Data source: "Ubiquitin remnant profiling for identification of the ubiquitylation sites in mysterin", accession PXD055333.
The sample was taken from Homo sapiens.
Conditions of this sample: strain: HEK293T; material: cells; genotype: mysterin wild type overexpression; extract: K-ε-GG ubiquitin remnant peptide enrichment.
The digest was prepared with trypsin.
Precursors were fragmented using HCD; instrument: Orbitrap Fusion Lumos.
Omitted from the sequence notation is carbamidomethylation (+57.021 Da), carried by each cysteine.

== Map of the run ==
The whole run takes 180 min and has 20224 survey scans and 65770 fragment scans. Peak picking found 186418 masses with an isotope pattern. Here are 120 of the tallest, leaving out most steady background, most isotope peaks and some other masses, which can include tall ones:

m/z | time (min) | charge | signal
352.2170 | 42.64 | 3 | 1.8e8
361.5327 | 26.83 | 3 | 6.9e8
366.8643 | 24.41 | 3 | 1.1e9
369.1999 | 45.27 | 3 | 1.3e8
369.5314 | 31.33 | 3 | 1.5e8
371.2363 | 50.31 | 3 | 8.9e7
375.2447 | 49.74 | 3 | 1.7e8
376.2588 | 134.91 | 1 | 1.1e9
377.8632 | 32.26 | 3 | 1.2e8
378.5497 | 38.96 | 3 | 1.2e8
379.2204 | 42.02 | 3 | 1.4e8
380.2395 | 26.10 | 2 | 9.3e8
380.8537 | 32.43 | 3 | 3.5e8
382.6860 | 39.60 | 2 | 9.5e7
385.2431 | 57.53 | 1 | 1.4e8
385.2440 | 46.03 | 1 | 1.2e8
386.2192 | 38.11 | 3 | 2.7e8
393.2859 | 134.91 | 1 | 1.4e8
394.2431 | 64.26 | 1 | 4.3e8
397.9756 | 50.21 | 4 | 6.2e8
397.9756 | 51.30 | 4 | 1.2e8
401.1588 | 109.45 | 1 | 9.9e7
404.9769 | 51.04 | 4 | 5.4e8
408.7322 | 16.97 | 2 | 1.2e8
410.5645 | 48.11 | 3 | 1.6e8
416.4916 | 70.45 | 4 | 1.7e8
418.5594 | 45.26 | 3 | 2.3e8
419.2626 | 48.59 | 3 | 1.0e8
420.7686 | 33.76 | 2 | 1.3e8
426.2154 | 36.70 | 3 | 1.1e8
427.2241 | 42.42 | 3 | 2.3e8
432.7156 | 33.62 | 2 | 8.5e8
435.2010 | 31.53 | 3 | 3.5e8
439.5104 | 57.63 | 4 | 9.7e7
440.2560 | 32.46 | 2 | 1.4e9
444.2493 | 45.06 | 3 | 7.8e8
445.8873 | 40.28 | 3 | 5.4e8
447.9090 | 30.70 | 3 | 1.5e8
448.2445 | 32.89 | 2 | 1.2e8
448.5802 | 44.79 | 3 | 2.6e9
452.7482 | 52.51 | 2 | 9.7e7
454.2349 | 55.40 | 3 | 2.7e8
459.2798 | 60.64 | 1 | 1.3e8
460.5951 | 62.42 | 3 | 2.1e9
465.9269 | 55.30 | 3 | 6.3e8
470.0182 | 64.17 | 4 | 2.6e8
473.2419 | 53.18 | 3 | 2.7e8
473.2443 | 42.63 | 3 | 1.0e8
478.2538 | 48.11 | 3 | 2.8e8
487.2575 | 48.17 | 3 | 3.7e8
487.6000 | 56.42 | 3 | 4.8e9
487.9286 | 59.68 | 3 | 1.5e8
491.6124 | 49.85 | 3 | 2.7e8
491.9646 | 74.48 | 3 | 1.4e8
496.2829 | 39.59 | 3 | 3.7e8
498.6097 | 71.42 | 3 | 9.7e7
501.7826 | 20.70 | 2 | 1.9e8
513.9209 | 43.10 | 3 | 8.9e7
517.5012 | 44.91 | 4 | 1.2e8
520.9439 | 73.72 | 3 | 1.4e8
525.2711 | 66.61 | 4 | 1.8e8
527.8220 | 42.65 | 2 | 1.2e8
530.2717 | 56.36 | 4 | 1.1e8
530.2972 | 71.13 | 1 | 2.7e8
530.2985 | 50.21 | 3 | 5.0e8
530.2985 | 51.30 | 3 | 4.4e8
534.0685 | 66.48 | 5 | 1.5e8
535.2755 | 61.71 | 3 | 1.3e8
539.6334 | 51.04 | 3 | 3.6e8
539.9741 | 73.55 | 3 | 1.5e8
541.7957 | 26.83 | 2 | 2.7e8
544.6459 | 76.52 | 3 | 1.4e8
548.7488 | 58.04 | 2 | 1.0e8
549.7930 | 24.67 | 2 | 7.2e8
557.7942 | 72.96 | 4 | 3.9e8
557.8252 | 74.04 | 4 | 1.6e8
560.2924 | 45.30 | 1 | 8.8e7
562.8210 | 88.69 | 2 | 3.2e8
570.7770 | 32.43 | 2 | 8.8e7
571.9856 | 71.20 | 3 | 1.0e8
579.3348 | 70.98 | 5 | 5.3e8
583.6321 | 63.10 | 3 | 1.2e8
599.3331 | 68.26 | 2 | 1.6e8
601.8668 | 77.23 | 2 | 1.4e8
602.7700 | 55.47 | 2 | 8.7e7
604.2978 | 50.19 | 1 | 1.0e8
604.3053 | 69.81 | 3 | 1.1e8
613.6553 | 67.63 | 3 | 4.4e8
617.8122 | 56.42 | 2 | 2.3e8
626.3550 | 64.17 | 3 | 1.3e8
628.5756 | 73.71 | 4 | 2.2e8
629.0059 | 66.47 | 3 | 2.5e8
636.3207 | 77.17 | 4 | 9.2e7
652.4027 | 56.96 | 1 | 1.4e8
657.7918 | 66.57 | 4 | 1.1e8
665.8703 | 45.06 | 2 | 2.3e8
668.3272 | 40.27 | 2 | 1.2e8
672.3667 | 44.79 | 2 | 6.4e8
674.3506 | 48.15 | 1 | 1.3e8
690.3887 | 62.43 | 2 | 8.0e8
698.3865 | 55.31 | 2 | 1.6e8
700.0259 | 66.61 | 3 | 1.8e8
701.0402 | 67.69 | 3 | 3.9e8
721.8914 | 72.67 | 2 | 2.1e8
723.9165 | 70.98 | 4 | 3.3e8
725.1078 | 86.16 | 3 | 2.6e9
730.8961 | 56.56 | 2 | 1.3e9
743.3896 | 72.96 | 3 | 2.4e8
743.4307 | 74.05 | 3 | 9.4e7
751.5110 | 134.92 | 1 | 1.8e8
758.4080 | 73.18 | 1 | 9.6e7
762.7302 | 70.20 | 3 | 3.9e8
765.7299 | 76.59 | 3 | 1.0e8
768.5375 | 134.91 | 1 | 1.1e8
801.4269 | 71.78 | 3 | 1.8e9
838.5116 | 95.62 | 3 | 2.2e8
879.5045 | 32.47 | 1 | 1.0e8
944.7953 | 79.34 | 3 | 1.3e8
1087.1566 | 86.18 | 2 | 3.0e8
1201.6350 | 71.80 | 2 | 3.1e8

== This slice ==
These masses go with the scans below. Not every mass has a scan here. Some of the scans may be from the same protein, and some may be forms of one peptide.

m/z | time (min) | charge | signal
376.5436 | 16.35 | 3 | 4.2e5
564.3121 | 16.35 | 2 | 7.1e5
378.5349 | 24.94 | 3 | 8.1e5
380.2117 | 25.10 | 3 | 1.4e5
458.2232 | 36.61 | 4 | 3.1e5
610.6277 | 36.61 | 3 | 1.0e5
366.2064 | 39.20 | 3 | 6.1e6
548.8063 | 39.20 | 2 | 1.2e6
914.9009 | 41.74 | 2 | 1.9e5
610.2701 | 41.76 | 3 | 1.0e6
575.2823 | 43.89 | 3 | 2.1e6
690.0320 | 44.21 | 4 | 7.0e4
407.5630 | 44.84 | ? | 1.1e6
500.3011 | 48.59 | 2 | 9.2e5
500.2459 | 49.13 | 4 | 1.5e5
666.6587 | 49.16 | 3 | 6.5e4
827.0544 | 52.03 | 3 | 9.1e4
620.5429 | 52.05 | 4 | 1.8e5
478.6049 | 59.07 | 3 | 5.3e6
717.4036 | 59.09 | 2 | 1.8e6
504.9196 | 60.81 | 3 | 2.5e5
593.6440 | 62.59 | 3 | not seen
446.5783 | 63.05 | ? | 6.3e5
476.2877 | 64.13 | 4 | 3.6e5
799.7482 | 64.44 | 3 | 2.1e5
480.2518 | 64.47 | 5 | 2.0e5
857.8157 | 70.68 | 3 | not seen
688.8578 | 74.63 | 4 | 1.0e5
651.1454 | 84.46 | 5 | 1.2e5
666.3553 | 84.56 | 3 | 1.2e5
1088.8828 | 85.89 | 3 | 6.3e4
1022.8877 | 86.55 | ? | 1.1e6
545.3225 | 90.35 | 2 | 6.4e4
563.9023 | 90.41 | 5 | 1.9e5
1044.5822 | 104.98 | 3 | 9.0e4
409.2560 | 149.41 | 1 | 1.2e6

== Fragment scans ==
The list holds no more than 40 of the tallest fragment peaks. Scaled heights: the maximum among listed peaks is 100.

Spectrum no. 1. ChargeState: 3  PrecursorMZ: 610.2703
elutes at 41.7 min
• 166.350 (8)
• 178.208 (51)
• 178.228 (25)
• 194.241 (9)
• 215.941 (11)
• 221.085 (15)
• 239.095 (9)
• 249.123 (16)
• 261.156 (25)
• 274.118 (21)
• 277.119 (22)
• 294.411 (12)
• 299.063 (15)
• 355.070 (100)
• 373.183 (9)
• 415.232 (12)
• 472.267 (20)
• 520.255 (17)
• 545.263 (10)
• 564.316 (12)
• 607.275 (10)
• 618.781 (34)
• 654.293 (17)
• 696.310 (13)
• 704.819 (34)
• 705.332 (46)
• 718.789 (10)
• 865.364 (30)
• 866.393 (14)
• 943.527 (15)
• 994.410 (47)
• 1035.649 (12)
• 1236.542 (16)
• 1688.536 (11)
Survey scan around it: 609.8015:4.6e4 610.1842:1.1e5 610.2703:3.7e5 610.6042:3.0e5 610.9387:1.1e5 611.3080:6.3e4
Sequence: GSFETAK(gg)ECGQMQNK, near certain, 99%
Protein: UBX domain-containing protein 7 (UBXN7, O94888)
Fragment ions: int FE-28 249.123; y2 261.156; b3-18 274.118; int FE 277.119; int TAK(gg) 415.232; y4 520.255; y9(2+) 618.781; y10(2+) 654.293; y11-17(2+) 696.310; y11(2+) 704.819; y6 705.332; y7 865.364; y8 994.410; y9 1236.542

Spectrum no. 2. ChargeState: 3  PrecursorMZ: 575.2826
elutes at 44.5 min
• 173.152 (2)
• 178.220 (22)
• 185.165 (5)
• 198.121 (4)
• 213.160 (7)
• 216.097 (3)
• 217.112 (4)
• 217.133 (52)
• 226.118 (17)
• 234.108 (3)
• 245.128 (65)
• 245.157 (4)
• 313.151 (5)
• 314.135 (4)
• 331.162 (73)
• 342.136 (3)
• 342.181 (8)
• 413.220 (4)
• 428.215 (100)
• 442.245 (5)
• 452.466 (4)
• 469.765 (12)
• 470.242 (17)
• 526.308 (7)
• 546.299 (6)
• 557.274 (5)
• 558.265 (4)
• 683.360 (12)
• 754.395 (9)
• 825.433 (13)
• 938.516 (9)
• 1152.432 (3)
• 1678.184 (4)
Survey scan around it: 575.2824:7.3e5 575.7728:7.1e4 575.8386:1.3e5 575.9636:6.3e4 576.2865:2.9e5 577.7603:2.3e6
Sequence: unassigned

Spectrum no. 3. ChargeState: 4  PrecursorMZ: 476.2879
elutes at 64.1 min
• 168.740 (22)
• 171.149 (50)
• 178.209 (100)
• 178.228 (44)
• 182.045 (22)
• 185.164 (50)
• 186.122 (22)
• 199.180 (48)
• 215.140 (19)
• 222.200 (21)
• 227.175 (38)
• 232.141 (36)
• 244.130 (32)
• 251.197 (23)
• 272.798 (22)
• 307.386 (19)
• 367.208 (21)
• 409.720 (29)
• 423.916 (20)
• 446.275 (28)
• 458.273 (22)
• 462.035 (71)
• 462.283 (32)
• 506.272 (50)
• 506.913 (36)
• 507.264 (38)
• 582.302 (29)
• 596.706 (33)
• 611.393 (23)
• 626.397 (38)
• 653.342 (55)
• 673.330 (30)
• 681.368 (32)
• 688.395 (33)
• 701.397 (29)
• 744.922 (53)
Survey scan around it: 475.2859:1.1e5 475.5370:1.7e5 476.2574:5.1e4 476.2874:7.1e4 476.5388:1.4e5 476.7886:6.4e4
Sequence: RQPEAVHLLDKILKK(gg), long shot, 25% / RQPEAVHLLDK(gg)ILKK, long shot, 20% / RQPEAVHLLDKILK(gg)K, long shot, 15%
The peaks do not settle the modification site.
Protein: Nuclear pore complex protein Nup205 (NUP205, Q92621), if the peptide is right
Fragment ions (best match): y1-17 244.130; b7(2+) 409.720; b5 582.302; y9(2+) 611.393; b6 681.368

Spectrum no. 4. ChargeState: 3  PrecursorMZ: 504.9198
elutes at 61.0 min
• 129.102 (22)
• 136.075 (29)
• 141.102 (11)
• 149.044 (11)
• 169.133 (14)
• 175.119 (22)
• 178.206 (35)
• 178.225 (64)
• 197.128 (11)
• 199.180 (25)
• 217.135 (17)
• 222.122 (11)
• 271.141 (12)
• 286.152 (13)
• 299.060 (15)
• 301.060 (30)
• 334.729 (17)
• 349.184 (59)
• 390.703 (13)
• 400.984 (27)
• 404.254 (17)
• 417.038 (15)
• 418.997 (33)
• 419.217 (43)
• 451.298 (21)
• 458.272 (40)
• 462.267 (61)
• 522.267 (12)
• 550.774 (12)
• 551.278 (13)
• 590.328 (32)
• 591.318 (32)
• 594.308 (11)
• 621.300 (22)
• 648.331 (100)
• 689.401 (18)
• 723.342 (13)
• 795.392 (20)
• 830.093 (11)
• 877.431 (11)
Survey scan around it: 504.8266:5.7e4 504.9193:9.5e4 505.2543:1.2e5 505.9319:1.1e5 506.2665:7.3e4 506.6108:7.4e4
Sequence: HWRTHFGESSLR, very likely, 85%
Protein: Isoform 2 of Zinc finger protein 793 (ZNF793, Q6ZN11-2)
Fragment ions: y1 175.119; y4 462.267; y6 648.331; y7 795.392

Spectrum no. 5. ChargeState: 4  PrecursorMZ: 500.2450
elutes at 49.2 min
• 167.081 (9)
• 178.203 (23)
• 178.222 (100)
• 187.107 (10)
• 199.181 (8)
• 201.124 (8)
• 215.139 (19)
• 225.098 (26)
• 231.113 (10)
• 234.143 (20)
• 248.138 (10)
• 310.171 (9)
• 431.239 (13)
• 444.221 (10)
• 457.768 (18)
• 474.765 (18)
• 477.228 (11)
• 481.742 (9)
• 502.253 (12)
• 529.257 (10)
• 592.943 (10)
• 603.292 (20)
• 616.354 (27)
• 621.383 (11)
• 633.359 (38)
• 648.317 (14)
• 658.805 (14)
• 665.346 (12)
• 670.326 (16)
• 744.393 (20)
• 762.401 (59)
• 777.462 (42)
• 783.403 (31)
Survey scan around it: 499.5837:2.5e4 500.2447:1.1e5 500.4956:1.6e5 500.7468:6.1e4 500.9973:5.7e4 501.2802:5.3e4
Sequence: QFK(gg)FQDDNVEGDKVSK, very likely, 90%
Protein: Nuclear pore complex protein Nup205 (NUP205, Q92621)
Fragment ions: y2 234.143; a2 248.138; y8(2+) 431.239; y11(2+) 603.292; y6 633.359; b4-17 648.317; y12-17(2+) 658.805; b4 665.346; y7-18 744.393; y7 762.401

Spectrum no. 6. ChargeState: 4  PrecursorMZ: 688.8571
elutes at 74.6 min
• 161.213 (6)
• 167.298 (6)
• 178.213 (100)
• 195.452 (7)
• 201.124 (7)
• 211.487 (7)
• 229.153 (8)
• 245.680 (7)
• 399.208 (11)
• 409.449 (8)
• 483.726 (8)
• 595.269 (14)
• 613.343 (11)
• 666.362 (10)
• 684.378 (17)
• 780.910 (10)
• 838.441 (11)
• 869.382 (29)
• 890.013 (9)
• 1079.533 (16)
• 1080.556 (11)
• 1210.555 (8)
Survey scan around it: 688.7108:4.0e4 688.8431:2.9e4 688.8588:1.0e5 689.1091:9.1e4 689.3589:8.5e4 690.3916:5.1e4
Sequence: DDM(ox)IHQLPLLTEK(gg)QYIATIHSR, very likely, 90%
Protein: Nuclear pore complex protein Nup205 (NUP205, Q92621)
Fragment ions: y3 399.208; b8(2+) 483.726; y5 613.343; y6-18 666.362; y6 684.378; y12(2+) 780.910; b7 869.382; b9 1079.533

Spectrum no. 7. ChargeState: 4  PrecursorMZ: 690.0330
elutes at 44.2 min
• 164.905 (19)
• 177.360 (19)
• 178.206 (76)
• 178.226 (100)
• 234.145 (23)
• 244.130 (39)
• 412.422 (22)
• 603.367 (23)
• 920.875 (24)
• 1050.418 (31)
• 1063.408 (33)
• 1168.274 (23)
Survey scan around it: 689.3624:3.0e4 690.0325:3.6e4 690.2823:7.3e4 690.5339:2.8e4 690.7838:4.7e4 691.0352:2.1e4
Sequence: KMESEEDSNWEK(gg)SPDNEDSGDSK, toss-up, 40% / K(gg)MESEEDSNWEKSPDNEDSGDSK, long shot, 20%
The peaks do not settle the modification site.
Protein: Golgi phosphoprotein 3-like (GOLPH3L, Q9H4A5), if the peptide is right
Fragment ions (best match): y2 234.145; b9 1050.418; y10 1063.408

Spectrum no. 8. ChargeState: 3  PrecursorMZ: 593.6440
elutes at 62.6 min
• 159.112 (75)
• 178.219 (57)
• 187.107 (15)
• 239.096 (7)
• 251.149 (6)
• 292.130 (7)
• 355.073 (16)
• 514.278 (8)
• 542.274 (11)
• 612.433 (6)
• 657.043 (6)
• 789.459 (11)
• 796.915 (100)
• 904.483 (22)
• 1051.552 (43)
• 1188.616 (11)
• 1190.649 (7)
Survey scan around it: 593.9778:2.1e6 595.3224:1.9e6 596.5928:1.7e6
Sequence: SVSGFLHFDTATK(gg)VR, very likely, 90%
Protein: Nuclear pore complex protein Nup205 (NUP205, Q92621)
Fragment ions: a2 159.112; b2 187.107; int LH 251.149; int SGF 292.130; y6 789.459; y13(2+) 796.915; y7 904.483; y8 1051.552; y9 1188.616

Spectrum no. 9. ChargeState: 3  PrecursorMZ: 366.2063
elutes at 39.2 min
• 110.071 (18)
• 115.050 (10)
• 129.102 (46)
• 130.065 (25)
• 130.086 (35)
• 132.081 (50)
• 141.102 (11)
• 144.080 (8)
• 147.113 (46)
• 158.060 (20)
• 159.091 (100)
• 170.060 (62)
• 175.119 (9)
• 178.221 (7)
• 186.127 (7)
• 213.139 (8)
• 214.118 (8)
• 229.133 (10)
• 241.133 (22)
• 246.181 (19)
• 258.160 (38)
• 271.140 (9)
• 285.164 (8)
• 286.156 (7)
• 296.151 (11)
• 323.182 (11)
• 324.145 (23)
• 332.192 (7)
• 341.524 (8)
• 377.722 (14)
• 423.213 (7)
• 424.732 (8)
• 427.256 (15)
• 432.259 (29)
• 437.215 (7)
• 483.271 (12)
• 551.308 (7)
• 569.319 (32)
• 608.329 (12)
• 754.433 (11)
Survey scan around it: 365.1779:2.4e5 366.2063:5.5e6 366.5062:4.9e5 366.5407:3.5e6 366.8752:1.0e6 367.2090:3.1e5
Sequence: WVK(gg)HWVK, near certain, 99%
Protein: Ras GTPase-activating-like protein IQGAP1 (IQGAP1, P46940)
Fragment ions: immonium H 110.071; y1-18 129.102; y1-17 130.086; y1 147.113; immonium W 159.091; y2 246.181; a2 258.160; y4(2+) 285.164; b2 286.156; int HW-28 296.151; int HW 324.145; int HWV 423.213; y3 432.259; y4-18 551.308; y4 569.319

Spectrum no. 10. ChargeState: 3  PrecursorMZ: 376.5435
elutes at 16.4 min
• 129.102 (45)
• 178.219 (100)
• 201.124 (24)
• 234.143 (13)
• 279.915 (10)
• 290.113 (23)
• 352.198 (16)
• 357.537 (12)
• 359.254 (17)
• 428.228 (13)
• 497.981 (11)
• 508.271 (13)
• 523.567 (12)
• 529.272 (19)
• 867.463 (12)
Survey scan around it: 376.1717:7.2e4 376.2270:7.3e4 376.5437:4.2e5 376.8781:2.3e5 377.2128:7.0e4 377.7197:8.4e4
Sequence: KDLK(gg)TGHSK, likely, 65% / K(gg)DLKTGHSK, long shot, 25%
The peaks do not settle the modification site.
Protein: TAR DNA-binding protein 43 (TARDBP, Q13148)
Fragment ions (best match): y1-18 129.102; y2 234.143; y4 428.228; y5 529.272; y7-17 867.463

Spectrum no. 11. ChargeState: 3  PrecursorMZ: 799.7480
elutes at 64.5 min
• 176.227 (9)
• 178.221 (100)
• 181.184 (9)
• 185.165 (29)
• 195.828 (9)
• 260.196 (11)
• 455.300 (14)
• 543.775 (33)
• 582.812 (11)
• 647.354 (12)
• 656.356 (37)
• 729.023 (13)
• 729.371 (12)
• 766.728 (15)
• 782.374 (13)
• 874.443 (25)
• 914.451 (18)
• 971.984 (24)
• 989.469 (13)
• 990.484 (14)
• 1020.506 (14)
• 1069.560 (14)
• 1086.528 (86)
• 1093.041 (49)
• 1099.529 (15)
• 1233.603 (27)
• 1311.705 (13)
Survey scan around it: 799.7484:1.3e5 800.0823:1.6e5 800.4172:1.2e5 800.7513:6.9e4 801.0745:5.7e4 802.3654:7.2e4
Sequence: VLK(gg)DSLHEKFPDAGEDELLK, very likely, 90%
Protein: Ras GTPase-activating-like protein IQGAP1 (IQGAP1, P46940)
Fragment ions: a2 185.165; y2 260.196; b3 455.300; y10(2+) 543.775; b9(2+) 582.812; b10-18(2+) 647.354; b10(2+) 656.356; y6-17 729.371; y19(3+) 766.728; y8 874.443; y16(2+) 914.451; y17(2+) 971.984; y9 989.469; y10 1086.528; y18(2+) 1093.041; y11 1233.603; b10 1311.705

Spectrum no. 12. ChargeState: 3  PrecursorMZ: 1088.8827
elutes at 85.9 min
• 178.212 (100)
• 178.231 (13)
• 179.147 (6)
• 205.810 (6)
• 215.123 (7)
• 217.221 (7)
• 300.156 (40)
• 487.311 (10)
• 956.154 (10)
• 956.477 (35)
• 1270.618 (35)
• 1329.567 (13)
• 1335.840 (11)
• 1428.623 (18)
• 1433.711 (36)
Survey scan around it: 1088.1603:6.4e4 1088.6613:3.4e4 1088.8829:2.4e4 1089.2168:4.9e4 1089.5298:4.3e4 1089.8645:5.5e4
Sequence: (ac)-SIGVPIK(gg)VLHEAEGHIVTCETNTGEVYR, toss-up, 60%
Protein: Small nuclear ribonucleoprotein Sm D3 (SNRPD3, P62318), if the peptide is right
Fragment ions: b3 300.156; y11 1329.567; y12 1428.623; y24(2+) 1433.711

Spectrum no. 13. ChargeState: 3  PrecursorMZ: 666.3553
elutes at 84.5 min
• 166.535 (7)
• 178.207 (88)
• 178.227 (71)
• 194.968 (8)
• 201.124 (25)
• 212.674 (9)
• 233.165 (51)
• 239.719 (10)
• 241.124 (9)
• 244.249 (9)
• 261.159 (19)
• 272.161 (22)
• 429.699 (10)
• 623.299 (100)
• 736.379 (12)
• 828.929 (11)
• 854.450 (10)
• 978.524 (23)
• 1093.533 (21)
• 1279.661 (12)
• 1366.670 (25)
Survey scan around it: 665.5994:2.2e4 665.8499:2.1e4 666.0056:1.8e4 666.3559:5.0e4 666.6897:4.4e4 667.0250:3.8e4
Sequence: FLSAIVSSVDK(gg)IPYGMR, very likely, 90%
Protein: Ras GTPase-activating-like protein IQGAP1 (IQGAP1, P46940)
Fragment ions: int LS 201.124; a2 233.165; b2 261.159; int LSA 272.161; y5 623.299; y6 736.379; y7 978.524; y8 1093.533; y10 1279.661; y11 1366.670

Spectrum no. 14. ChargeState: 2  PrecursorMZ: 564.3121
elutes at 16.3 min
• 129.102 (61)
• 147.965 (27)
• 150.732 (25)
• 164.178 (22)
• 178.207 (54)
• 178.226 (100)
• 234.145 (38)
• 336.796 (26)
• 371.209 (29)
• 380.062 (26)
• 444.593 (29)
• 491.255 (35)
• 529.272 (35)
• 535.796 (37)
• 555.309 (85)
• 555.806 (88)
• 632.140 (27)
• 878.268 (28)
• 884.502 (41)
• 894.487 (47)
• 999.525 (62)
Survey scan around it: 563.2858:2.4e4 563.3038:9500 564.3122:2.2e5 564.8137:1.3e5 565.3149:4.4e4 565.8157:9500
Sequence: KDLK(gg)TGHSK, near certain, 99%
Protein: TAR DNA-binding protein 43 (TARDBP, Q13148)
Fragment ions: y1-18 129.102; y2 234.145; y3 371.209; b8(2+) 491.255; y5 529.272; precursor-18(2+) 555.309; precursor-17(2+) 555.806; y7 884.502; b7 894.487; y8 999.525

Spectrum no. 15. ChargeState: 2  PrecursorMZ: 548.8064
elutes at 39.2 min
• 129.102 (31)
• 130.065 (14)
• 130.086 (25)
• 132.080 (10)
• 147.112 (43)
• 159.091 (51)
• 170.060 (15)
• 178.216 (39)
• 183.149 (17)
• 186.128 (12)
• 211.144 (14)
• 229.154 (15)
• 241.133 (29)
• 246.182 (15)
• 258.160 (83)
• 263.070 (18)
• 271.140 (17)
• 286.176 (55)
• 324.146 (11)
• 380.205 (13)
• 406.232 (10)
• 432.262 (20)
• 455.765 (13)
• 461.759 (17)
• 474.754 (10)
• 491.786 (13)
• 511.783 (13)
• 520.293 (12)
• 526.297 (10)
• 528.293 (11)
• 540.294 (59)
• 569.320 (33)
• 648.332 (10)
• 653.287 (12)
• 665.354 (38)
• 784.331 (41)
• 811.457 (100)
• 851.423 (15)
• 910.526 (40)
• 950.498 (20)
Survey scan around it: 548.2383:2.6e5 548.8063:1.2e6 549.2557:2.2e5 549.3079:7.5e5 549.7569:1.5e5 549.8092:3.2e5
The same neutral mass as scan 9, in a different charge state and at about the same time. Shared peaks include scan 9's y1, y2, y3 and y4.
Sequence: WVK(gg)HWVK, near certain, 99%
Protein: Ras GTPase-activating-like protein IQGAP1 (IQGAP1, P46940)
Fragment ions: y1-18 129.102; y1-17 130.086; y1 147.112; immonium W 159.091; y2-17 229.154; y2 246.182; a2 258.160; int HW 324.146; int K(gg)H 380.205; y5(2+) 406.232; y3 432.262; y6(2+) 455.765; b3 528.293; precursor-17(2+) 540.294; y4 569.320; b4-17 648.332; b4 665.354; y5 811.457; b5 851.423; y6 910.526; b6 950.498

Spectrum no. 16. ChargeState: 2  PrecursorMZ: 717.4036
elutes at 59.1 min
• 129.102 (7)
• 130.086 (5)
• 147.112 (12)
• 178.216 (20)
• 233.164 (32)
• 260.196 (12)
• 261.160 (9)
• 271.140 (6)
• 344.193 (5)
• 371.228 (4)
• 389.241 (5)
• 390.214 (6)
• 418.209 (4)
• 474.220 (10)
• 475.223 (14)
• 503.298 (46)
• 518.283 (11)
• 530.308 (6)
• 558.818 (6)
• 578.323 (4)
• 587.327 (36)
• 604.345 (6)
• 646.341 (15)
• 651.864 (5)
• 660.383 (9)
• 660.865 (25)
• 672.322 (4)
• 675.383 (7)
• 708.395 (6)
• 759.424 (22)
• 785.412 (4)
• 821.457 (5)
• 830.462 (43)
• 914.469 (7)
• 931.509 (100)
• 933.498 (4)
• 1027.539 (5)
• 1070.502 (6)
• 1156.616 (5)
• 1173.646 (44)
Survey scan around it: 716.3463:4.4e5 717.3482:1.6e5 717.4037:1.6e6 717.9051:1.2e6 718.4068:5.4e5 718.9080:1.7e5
Sequence: LFK(gg)TALQEEIK, near certain, 99%
Protein: Ras GTPase-activating-like protein IQGAP1 (IQGAP1, P46940) (or a close relative)
Fragment ions: y1-18 129.102; y1-17 130.086; y1 147.112; a2 233.164; y2 260.196; b2 261.160; int K(gg)T 344.193; y3-18 371.228; y3 389.241; int FK(gg) 390.214; b3 503.298; y4 518.283; y9-18(2+) 578.323; y9(2+) 587.327; b4 604.345; y5 646.341; y10(2+) 660.865; b5 675.383; precursor-18(2+) 708.395; y6 759.424; y7 830.462; y8 931.509; y9 1173.646

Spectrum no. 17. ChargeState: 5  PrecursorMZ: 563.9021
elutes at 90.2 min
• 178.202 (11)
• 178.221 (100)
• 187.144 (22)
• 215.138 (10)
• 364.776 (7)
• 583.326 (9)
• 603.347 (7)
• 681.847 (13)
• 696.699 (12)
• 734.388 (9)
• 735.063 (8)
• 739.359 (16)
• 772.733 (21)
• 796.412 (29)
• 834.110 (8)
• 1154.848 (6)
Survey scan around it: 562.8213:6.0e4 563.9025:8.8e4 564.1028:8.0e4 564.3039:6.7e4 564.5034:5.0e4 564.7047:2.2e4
Sequence: LTTLADLFRPPIDLMHK(gg)GSFETAK, likely, 80% / LTTLADLFRPPIDLMHKGSFETAK(gg), long shot, 10%
The peaks do not settle the modification site.
Protein: UBX domain-containing protein 7 (UBXN7, O94888)
Fragment ions (best match): a2 187.144; b2 215.138; y11(2+) 681.847; y17(3+) 696.699; y18(3+) 734.388; y7 739.359; y19(3+) 772.733; y20(3+) 796.412; y21(3+) 834.110

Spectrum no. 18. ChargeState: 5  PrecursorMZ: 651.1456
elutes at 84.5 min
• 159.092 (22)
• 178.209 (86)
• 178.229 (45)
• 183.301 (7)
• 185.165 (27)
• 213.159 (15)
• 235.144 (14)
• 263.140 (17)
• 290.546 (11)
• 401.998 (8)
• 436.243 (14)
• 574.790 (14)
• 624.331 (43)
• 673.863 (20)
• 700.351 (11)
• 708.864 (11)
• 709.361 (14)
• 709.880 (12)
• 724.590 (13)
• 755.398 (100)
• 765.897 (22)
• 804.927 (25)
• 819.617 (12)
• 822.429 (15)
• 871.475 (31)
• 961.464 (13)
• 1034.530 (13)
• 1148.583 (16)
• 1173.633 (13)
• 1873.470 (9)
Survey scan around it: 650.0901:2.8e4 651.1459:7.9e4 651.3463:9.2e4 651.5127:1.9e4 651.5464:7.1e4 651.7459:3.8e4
Sequence: LVEGILHAPDAGWGNLVYVVNYPK(gg)DNKR, toss-up, 50% / LVEGILHAPDAGWGNLVYVVNYPKDNK(gg)R, toss-up, 40%
The peaks do not settle the modification site.
Protein: TAR DNA-binding protein 43 (TARDBP, Q13148)
Fragment ions (best match): immonium W 159.092; a2 185.165; b2 213.159; int VY-28 235.144; int VY 263.140; y6(2+) 436.243; y8(2+) 574.790; y9(2+) 624.331; y10(2+) 673.863; b14(2+) 708.864; b14(2+) iso1 709.361; y11(2+) 755.398; b15(2+) 765.897; y12(2+) 804.927; b16(2+) 822.429; y6 871.475; y7 1034.530; y8 1148.583; b12 1173.633

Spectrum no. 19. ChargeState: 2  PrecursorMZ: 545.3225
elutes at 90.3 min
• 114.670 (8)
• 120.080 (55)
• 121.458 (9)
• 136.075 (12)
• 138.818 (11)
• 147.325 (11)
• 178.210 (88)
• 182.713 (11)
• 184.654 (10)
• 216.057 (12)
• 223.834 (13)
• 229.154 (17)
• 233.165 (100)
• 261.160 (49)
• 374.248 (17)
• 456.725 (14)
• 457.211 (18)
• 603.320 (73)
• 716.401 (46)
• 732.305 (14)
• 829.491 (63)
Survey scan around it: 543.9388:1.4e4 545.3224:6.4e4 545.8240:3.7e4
Sequence: FLILPDMLK, very likely, 90%
Protein: Small nuclear ribonucleoprotein Sm D3 (SNRPD3, P62318)
Fragment ions: immonium F 120.080; a2 233.165; b2 261.160; b3 374.248; int LPDM 457.211; y5 603.320; y6 716.401; y7 829.491

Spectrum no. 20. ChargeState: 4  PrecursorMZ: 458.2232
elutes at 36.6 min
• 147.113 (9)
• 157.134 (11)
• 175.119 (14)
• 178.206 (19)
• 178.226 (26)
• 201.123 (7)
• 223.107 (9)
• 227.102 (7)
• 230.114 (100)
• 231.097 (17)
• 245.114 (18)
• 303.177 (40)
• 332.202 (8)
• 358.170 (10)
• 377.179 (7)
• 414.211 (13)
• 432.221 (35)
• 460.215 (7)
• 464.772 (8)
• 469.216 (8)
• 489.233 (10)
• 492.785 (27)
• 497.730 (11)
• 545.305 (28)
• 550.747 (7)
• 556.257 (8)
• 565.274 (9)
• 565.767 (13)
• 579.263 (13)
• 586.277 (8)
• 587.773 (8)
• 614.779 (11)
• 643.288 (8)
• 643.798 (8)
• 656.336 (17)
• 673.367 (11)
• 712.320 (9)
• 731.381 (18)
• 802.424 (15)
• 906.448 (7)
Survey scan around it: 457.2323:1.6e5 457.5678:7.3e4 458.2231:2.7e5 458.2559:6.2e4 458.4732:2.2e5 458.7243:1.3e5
Sequence: FK(gg)NHEHSYQLEQR, near certain, 99%
Protein: Ankyrin repeat and IBR domain-containing protein 1 (ANKIB1, Q9P2G1)
Fragment ions: y1 175.119; y2 303.177; y3-18 414.211; y3 432.221; b7(2+) 497.730; y4 545.305; b8(2+) 579.263; y9-18(2+) 586.277; b9(2+) 643.288; y5-17 656.336; y5 673.367; y11-17(2+) 712.320; y7-17 906.448

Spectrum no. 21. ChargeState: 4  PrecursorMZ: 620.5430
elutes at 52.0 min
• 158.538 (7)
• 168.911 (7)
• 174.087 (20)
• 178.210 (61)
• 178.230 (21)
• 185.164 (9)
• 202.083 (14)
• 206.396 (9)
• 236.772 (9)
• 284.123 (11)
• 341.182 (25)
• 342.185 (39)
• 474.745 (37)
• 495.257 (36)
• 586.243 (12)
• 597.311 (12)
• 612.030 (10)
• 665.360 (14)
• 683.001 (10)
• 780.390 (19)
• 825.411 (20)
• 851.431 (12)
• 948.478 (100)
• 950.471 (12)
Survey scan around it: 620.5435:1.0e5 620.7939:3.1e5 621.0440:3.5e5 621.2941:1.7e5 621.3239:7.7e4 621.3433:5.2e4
Sequence: NSSYVHGGLDSN(deam)GK(gg)PADAVYGQK, very likely, 90%
Protein: Ras GTPase-activating protein-binding protein 1 (G3BP1, Q13283)
Fragment ions: a2 174.087; b2 202.083; int PAD 284.123; y9(2+) 474.745; y4 495.257; y6 665.360; y7 780.390; y8 851.431; y9 948.478

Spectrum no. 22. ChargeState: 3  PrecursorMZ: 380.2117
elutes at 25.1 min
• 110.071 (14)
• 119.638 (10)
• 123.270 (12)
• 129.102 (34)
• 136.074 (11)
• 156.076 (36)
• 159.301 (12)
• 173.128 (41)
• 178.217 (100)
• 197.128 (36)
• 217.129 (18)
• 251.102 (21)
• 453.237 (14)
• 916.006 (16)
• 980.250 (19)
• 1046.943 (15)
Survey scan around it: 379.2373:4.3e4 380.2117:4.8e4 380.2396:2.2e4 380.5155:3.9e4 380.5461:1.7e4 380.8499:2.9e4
Sequence: not identified

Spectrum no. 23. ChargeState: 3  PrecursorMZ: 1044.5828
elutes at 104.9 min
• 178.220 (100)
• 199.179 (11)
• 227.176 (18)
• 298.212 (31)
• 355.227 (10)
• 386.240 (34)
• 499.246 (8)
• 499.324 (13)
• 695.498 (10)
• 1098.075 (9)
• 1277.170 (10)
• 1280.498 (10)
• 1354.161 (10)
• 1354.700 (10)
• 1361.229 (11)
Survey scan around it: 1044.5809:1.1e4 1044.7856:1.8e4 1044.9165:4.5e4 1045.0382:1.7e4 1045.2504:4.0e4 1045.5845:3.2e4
Sequence: ILAIGLINEALDEGDAQK(gg)TLQALQIPAAK, toss-up, 60%
Protein: Ras GTPase-activating-like protein IQGAP1 (IQGAP1, P46940), if the peptide is right
Fragment ions: a2 199.179; b2 227.176; b3 298.212; y4 386.240; y5 499.324; y20(2+) 1098.075; y25(2+) 1361.229

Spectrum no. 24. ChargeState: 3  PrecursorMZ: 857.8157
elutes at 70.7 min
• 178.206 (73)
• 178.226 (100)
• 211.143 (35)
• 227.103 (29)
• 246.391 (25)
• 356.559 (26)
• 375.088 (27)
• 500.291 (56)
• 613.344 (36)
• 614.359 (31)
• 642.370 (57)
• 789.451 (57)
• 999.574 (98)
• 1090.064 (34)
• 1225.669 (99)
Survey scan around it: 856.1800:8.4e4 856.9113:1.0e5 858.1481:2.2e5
Sequence: APIPQKQEILVEPEPLFGAPK(gg)R, toss-up, 60%
Protein: UBX domain-containing protein 7 (UBXN7, O94888), if the peptide is right
Fragment ions: int PI 211.143; int EP 227.103; y8(2+) 500.291; y10(2+) 613.344; y5 642.370; y8 999.574; y10 1225.669

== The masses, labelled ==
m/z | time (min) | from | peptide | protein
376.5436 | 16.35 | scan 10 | KDLK(gg)TGHSK (site uncertain) | TARDBP
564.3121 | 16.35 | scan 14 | KDLK(gg)TGHSK | TARDBP
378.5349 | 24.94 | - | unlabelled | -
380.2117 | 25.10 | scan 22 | unlabelled | -
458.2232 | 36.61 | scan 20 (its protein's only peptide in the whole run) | FK(gg)NHEHSYQLEQR | ANKIB1 (rests on one peptide)
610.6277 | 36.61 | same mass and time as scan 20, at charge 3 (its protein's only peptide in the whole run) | FK(gg)NHEHSYQLEQR | ANKIB1 (rests on one peptide)
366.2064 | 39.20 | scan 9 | WVK(gg)HWVK | IQGAP1
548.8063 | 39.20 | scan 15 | WVK(gg)HWVK | IQGAP1
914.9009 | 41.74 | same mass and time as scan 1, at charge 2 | GSFETAK(gg)ECGQMQNK | UBXN7
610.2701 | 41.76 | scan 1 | GSFETAK(gg)ECGQMQNK | UBXN7
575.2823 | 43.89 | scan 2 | unlabelled | -
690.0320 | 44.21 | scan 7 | KMESEEDSNWEK(gg)SPDNEDSGDSK (only a guess) | GOLPH3L, if the peptide is right
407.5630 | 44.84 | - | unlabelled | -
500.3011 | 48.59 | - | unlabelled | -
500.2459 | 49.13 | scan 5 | QFK(gg)FQDDNVEGDKVSK | NUP205
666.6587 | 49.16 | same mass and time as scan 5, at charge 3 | QFK(gg)FQDDNVEGDKVSK | NUP205
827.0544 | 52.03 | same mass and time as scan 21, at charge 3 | NSSYVHGGLDSN(deam)GK(gg)PADAVYGQK | G3BP1
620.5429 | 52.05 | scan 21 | NSSYVHGGLDSN(deam)GK(gg)PADAVYGQK | G3BP1
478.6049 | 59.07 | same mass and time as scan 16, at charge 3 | LFK(gg)TALQEEIK | IQGAP1 (or a close relative)
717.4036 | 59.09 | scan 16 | LFK(gg)TALQEEIK | IQGAP1 (or a close relative)
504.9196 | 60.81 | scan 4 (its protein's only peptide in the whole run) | HWRTHFGESSLR | ZNF793 (rests on one peptide)
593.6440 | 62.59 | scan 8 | SVSGFLHFDTATK(gg)VR | NUP205
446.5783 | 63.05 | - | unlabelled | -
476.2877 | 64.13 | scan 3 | RQPEAVHLLDKILKK(gg) (only a guess) | NUP205, if the peptide is right
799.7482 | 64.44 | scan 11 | VLK(gg)DSLHEKFPDAGEDELLK | IQGAP1
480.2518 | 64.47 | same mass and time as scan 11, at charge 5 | VLK(gg)DSLHEKFPDAGEDELLK | IQGAP1
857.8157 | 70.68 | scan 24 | APIPQKQEILVEPEPLFGAPK(gg)R (uncertain) | UBXN7, if the peptide is right
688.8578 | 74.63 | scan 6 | DDM(ox)IHQLPLLTEK(gg)QYIATIHSR | NUP205
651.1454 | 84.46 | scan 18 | LVEGILHAPDAGWGNLVYVVNYPK(gg)DNKR (site uncertain) | TARDBP
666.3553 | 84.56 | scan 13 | FLSAIVSSVDK(gg)IPYGMR | IQGAP1
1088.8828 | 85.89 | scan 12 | (ac)-SIGVPIK(gg)VLHEAEGHIVTCETNTGEVYR (uncertain) | SNRPD3, if the peptide is right
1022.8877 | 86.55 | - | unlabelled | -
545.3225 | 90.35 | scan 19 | FLILPDMLK | SNRPD3
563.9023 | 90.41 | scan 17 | LTTLADLFRPPIDLMHK(gg)GSFETAK (site uncertain) | UBXN7
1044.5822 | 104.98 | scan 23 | ILAIGLINEALDEGDAQK(gg)TLQALQIPAAK (uncertain) | IQGAP1, if the peptide is right
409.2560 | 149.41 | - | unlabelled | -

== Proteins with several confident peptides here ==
- Scans 1 and 17: 2 peptides of UBX domain-containing protein 7 (UBXN7, O94888). These scans cover residues 135-166 of its 489 residues. Scan 24 may belong here too.
- Scans 5, 6 and 8: 3 peptides of Nuclear pore complex protein Nup205 (NUP205, Q92621). These scans cover residues 292-313, 1165-1179 and 1730-1745 of its 2012 residues. Scan 3 may belong here too.
- Scans 9, 11, 13, 15 and 16: 4 peptides of Ras GTPase-activating-like protein IQGAP1 (IQGAP1, P46940). These scans cover residues 685-691, 1025-1035, 1145-1161 and 1166-1185 of its 1657 residues. 1 of the peptides could also come from a close relative. Scan 23 may belong here too.
- Scans 10, 14 and 18: 2 peptides of TAR DNA-binding protein 43 (TARDBP, Q13148). These scans cover residues 56-83 and 137-145 of its 414 residues.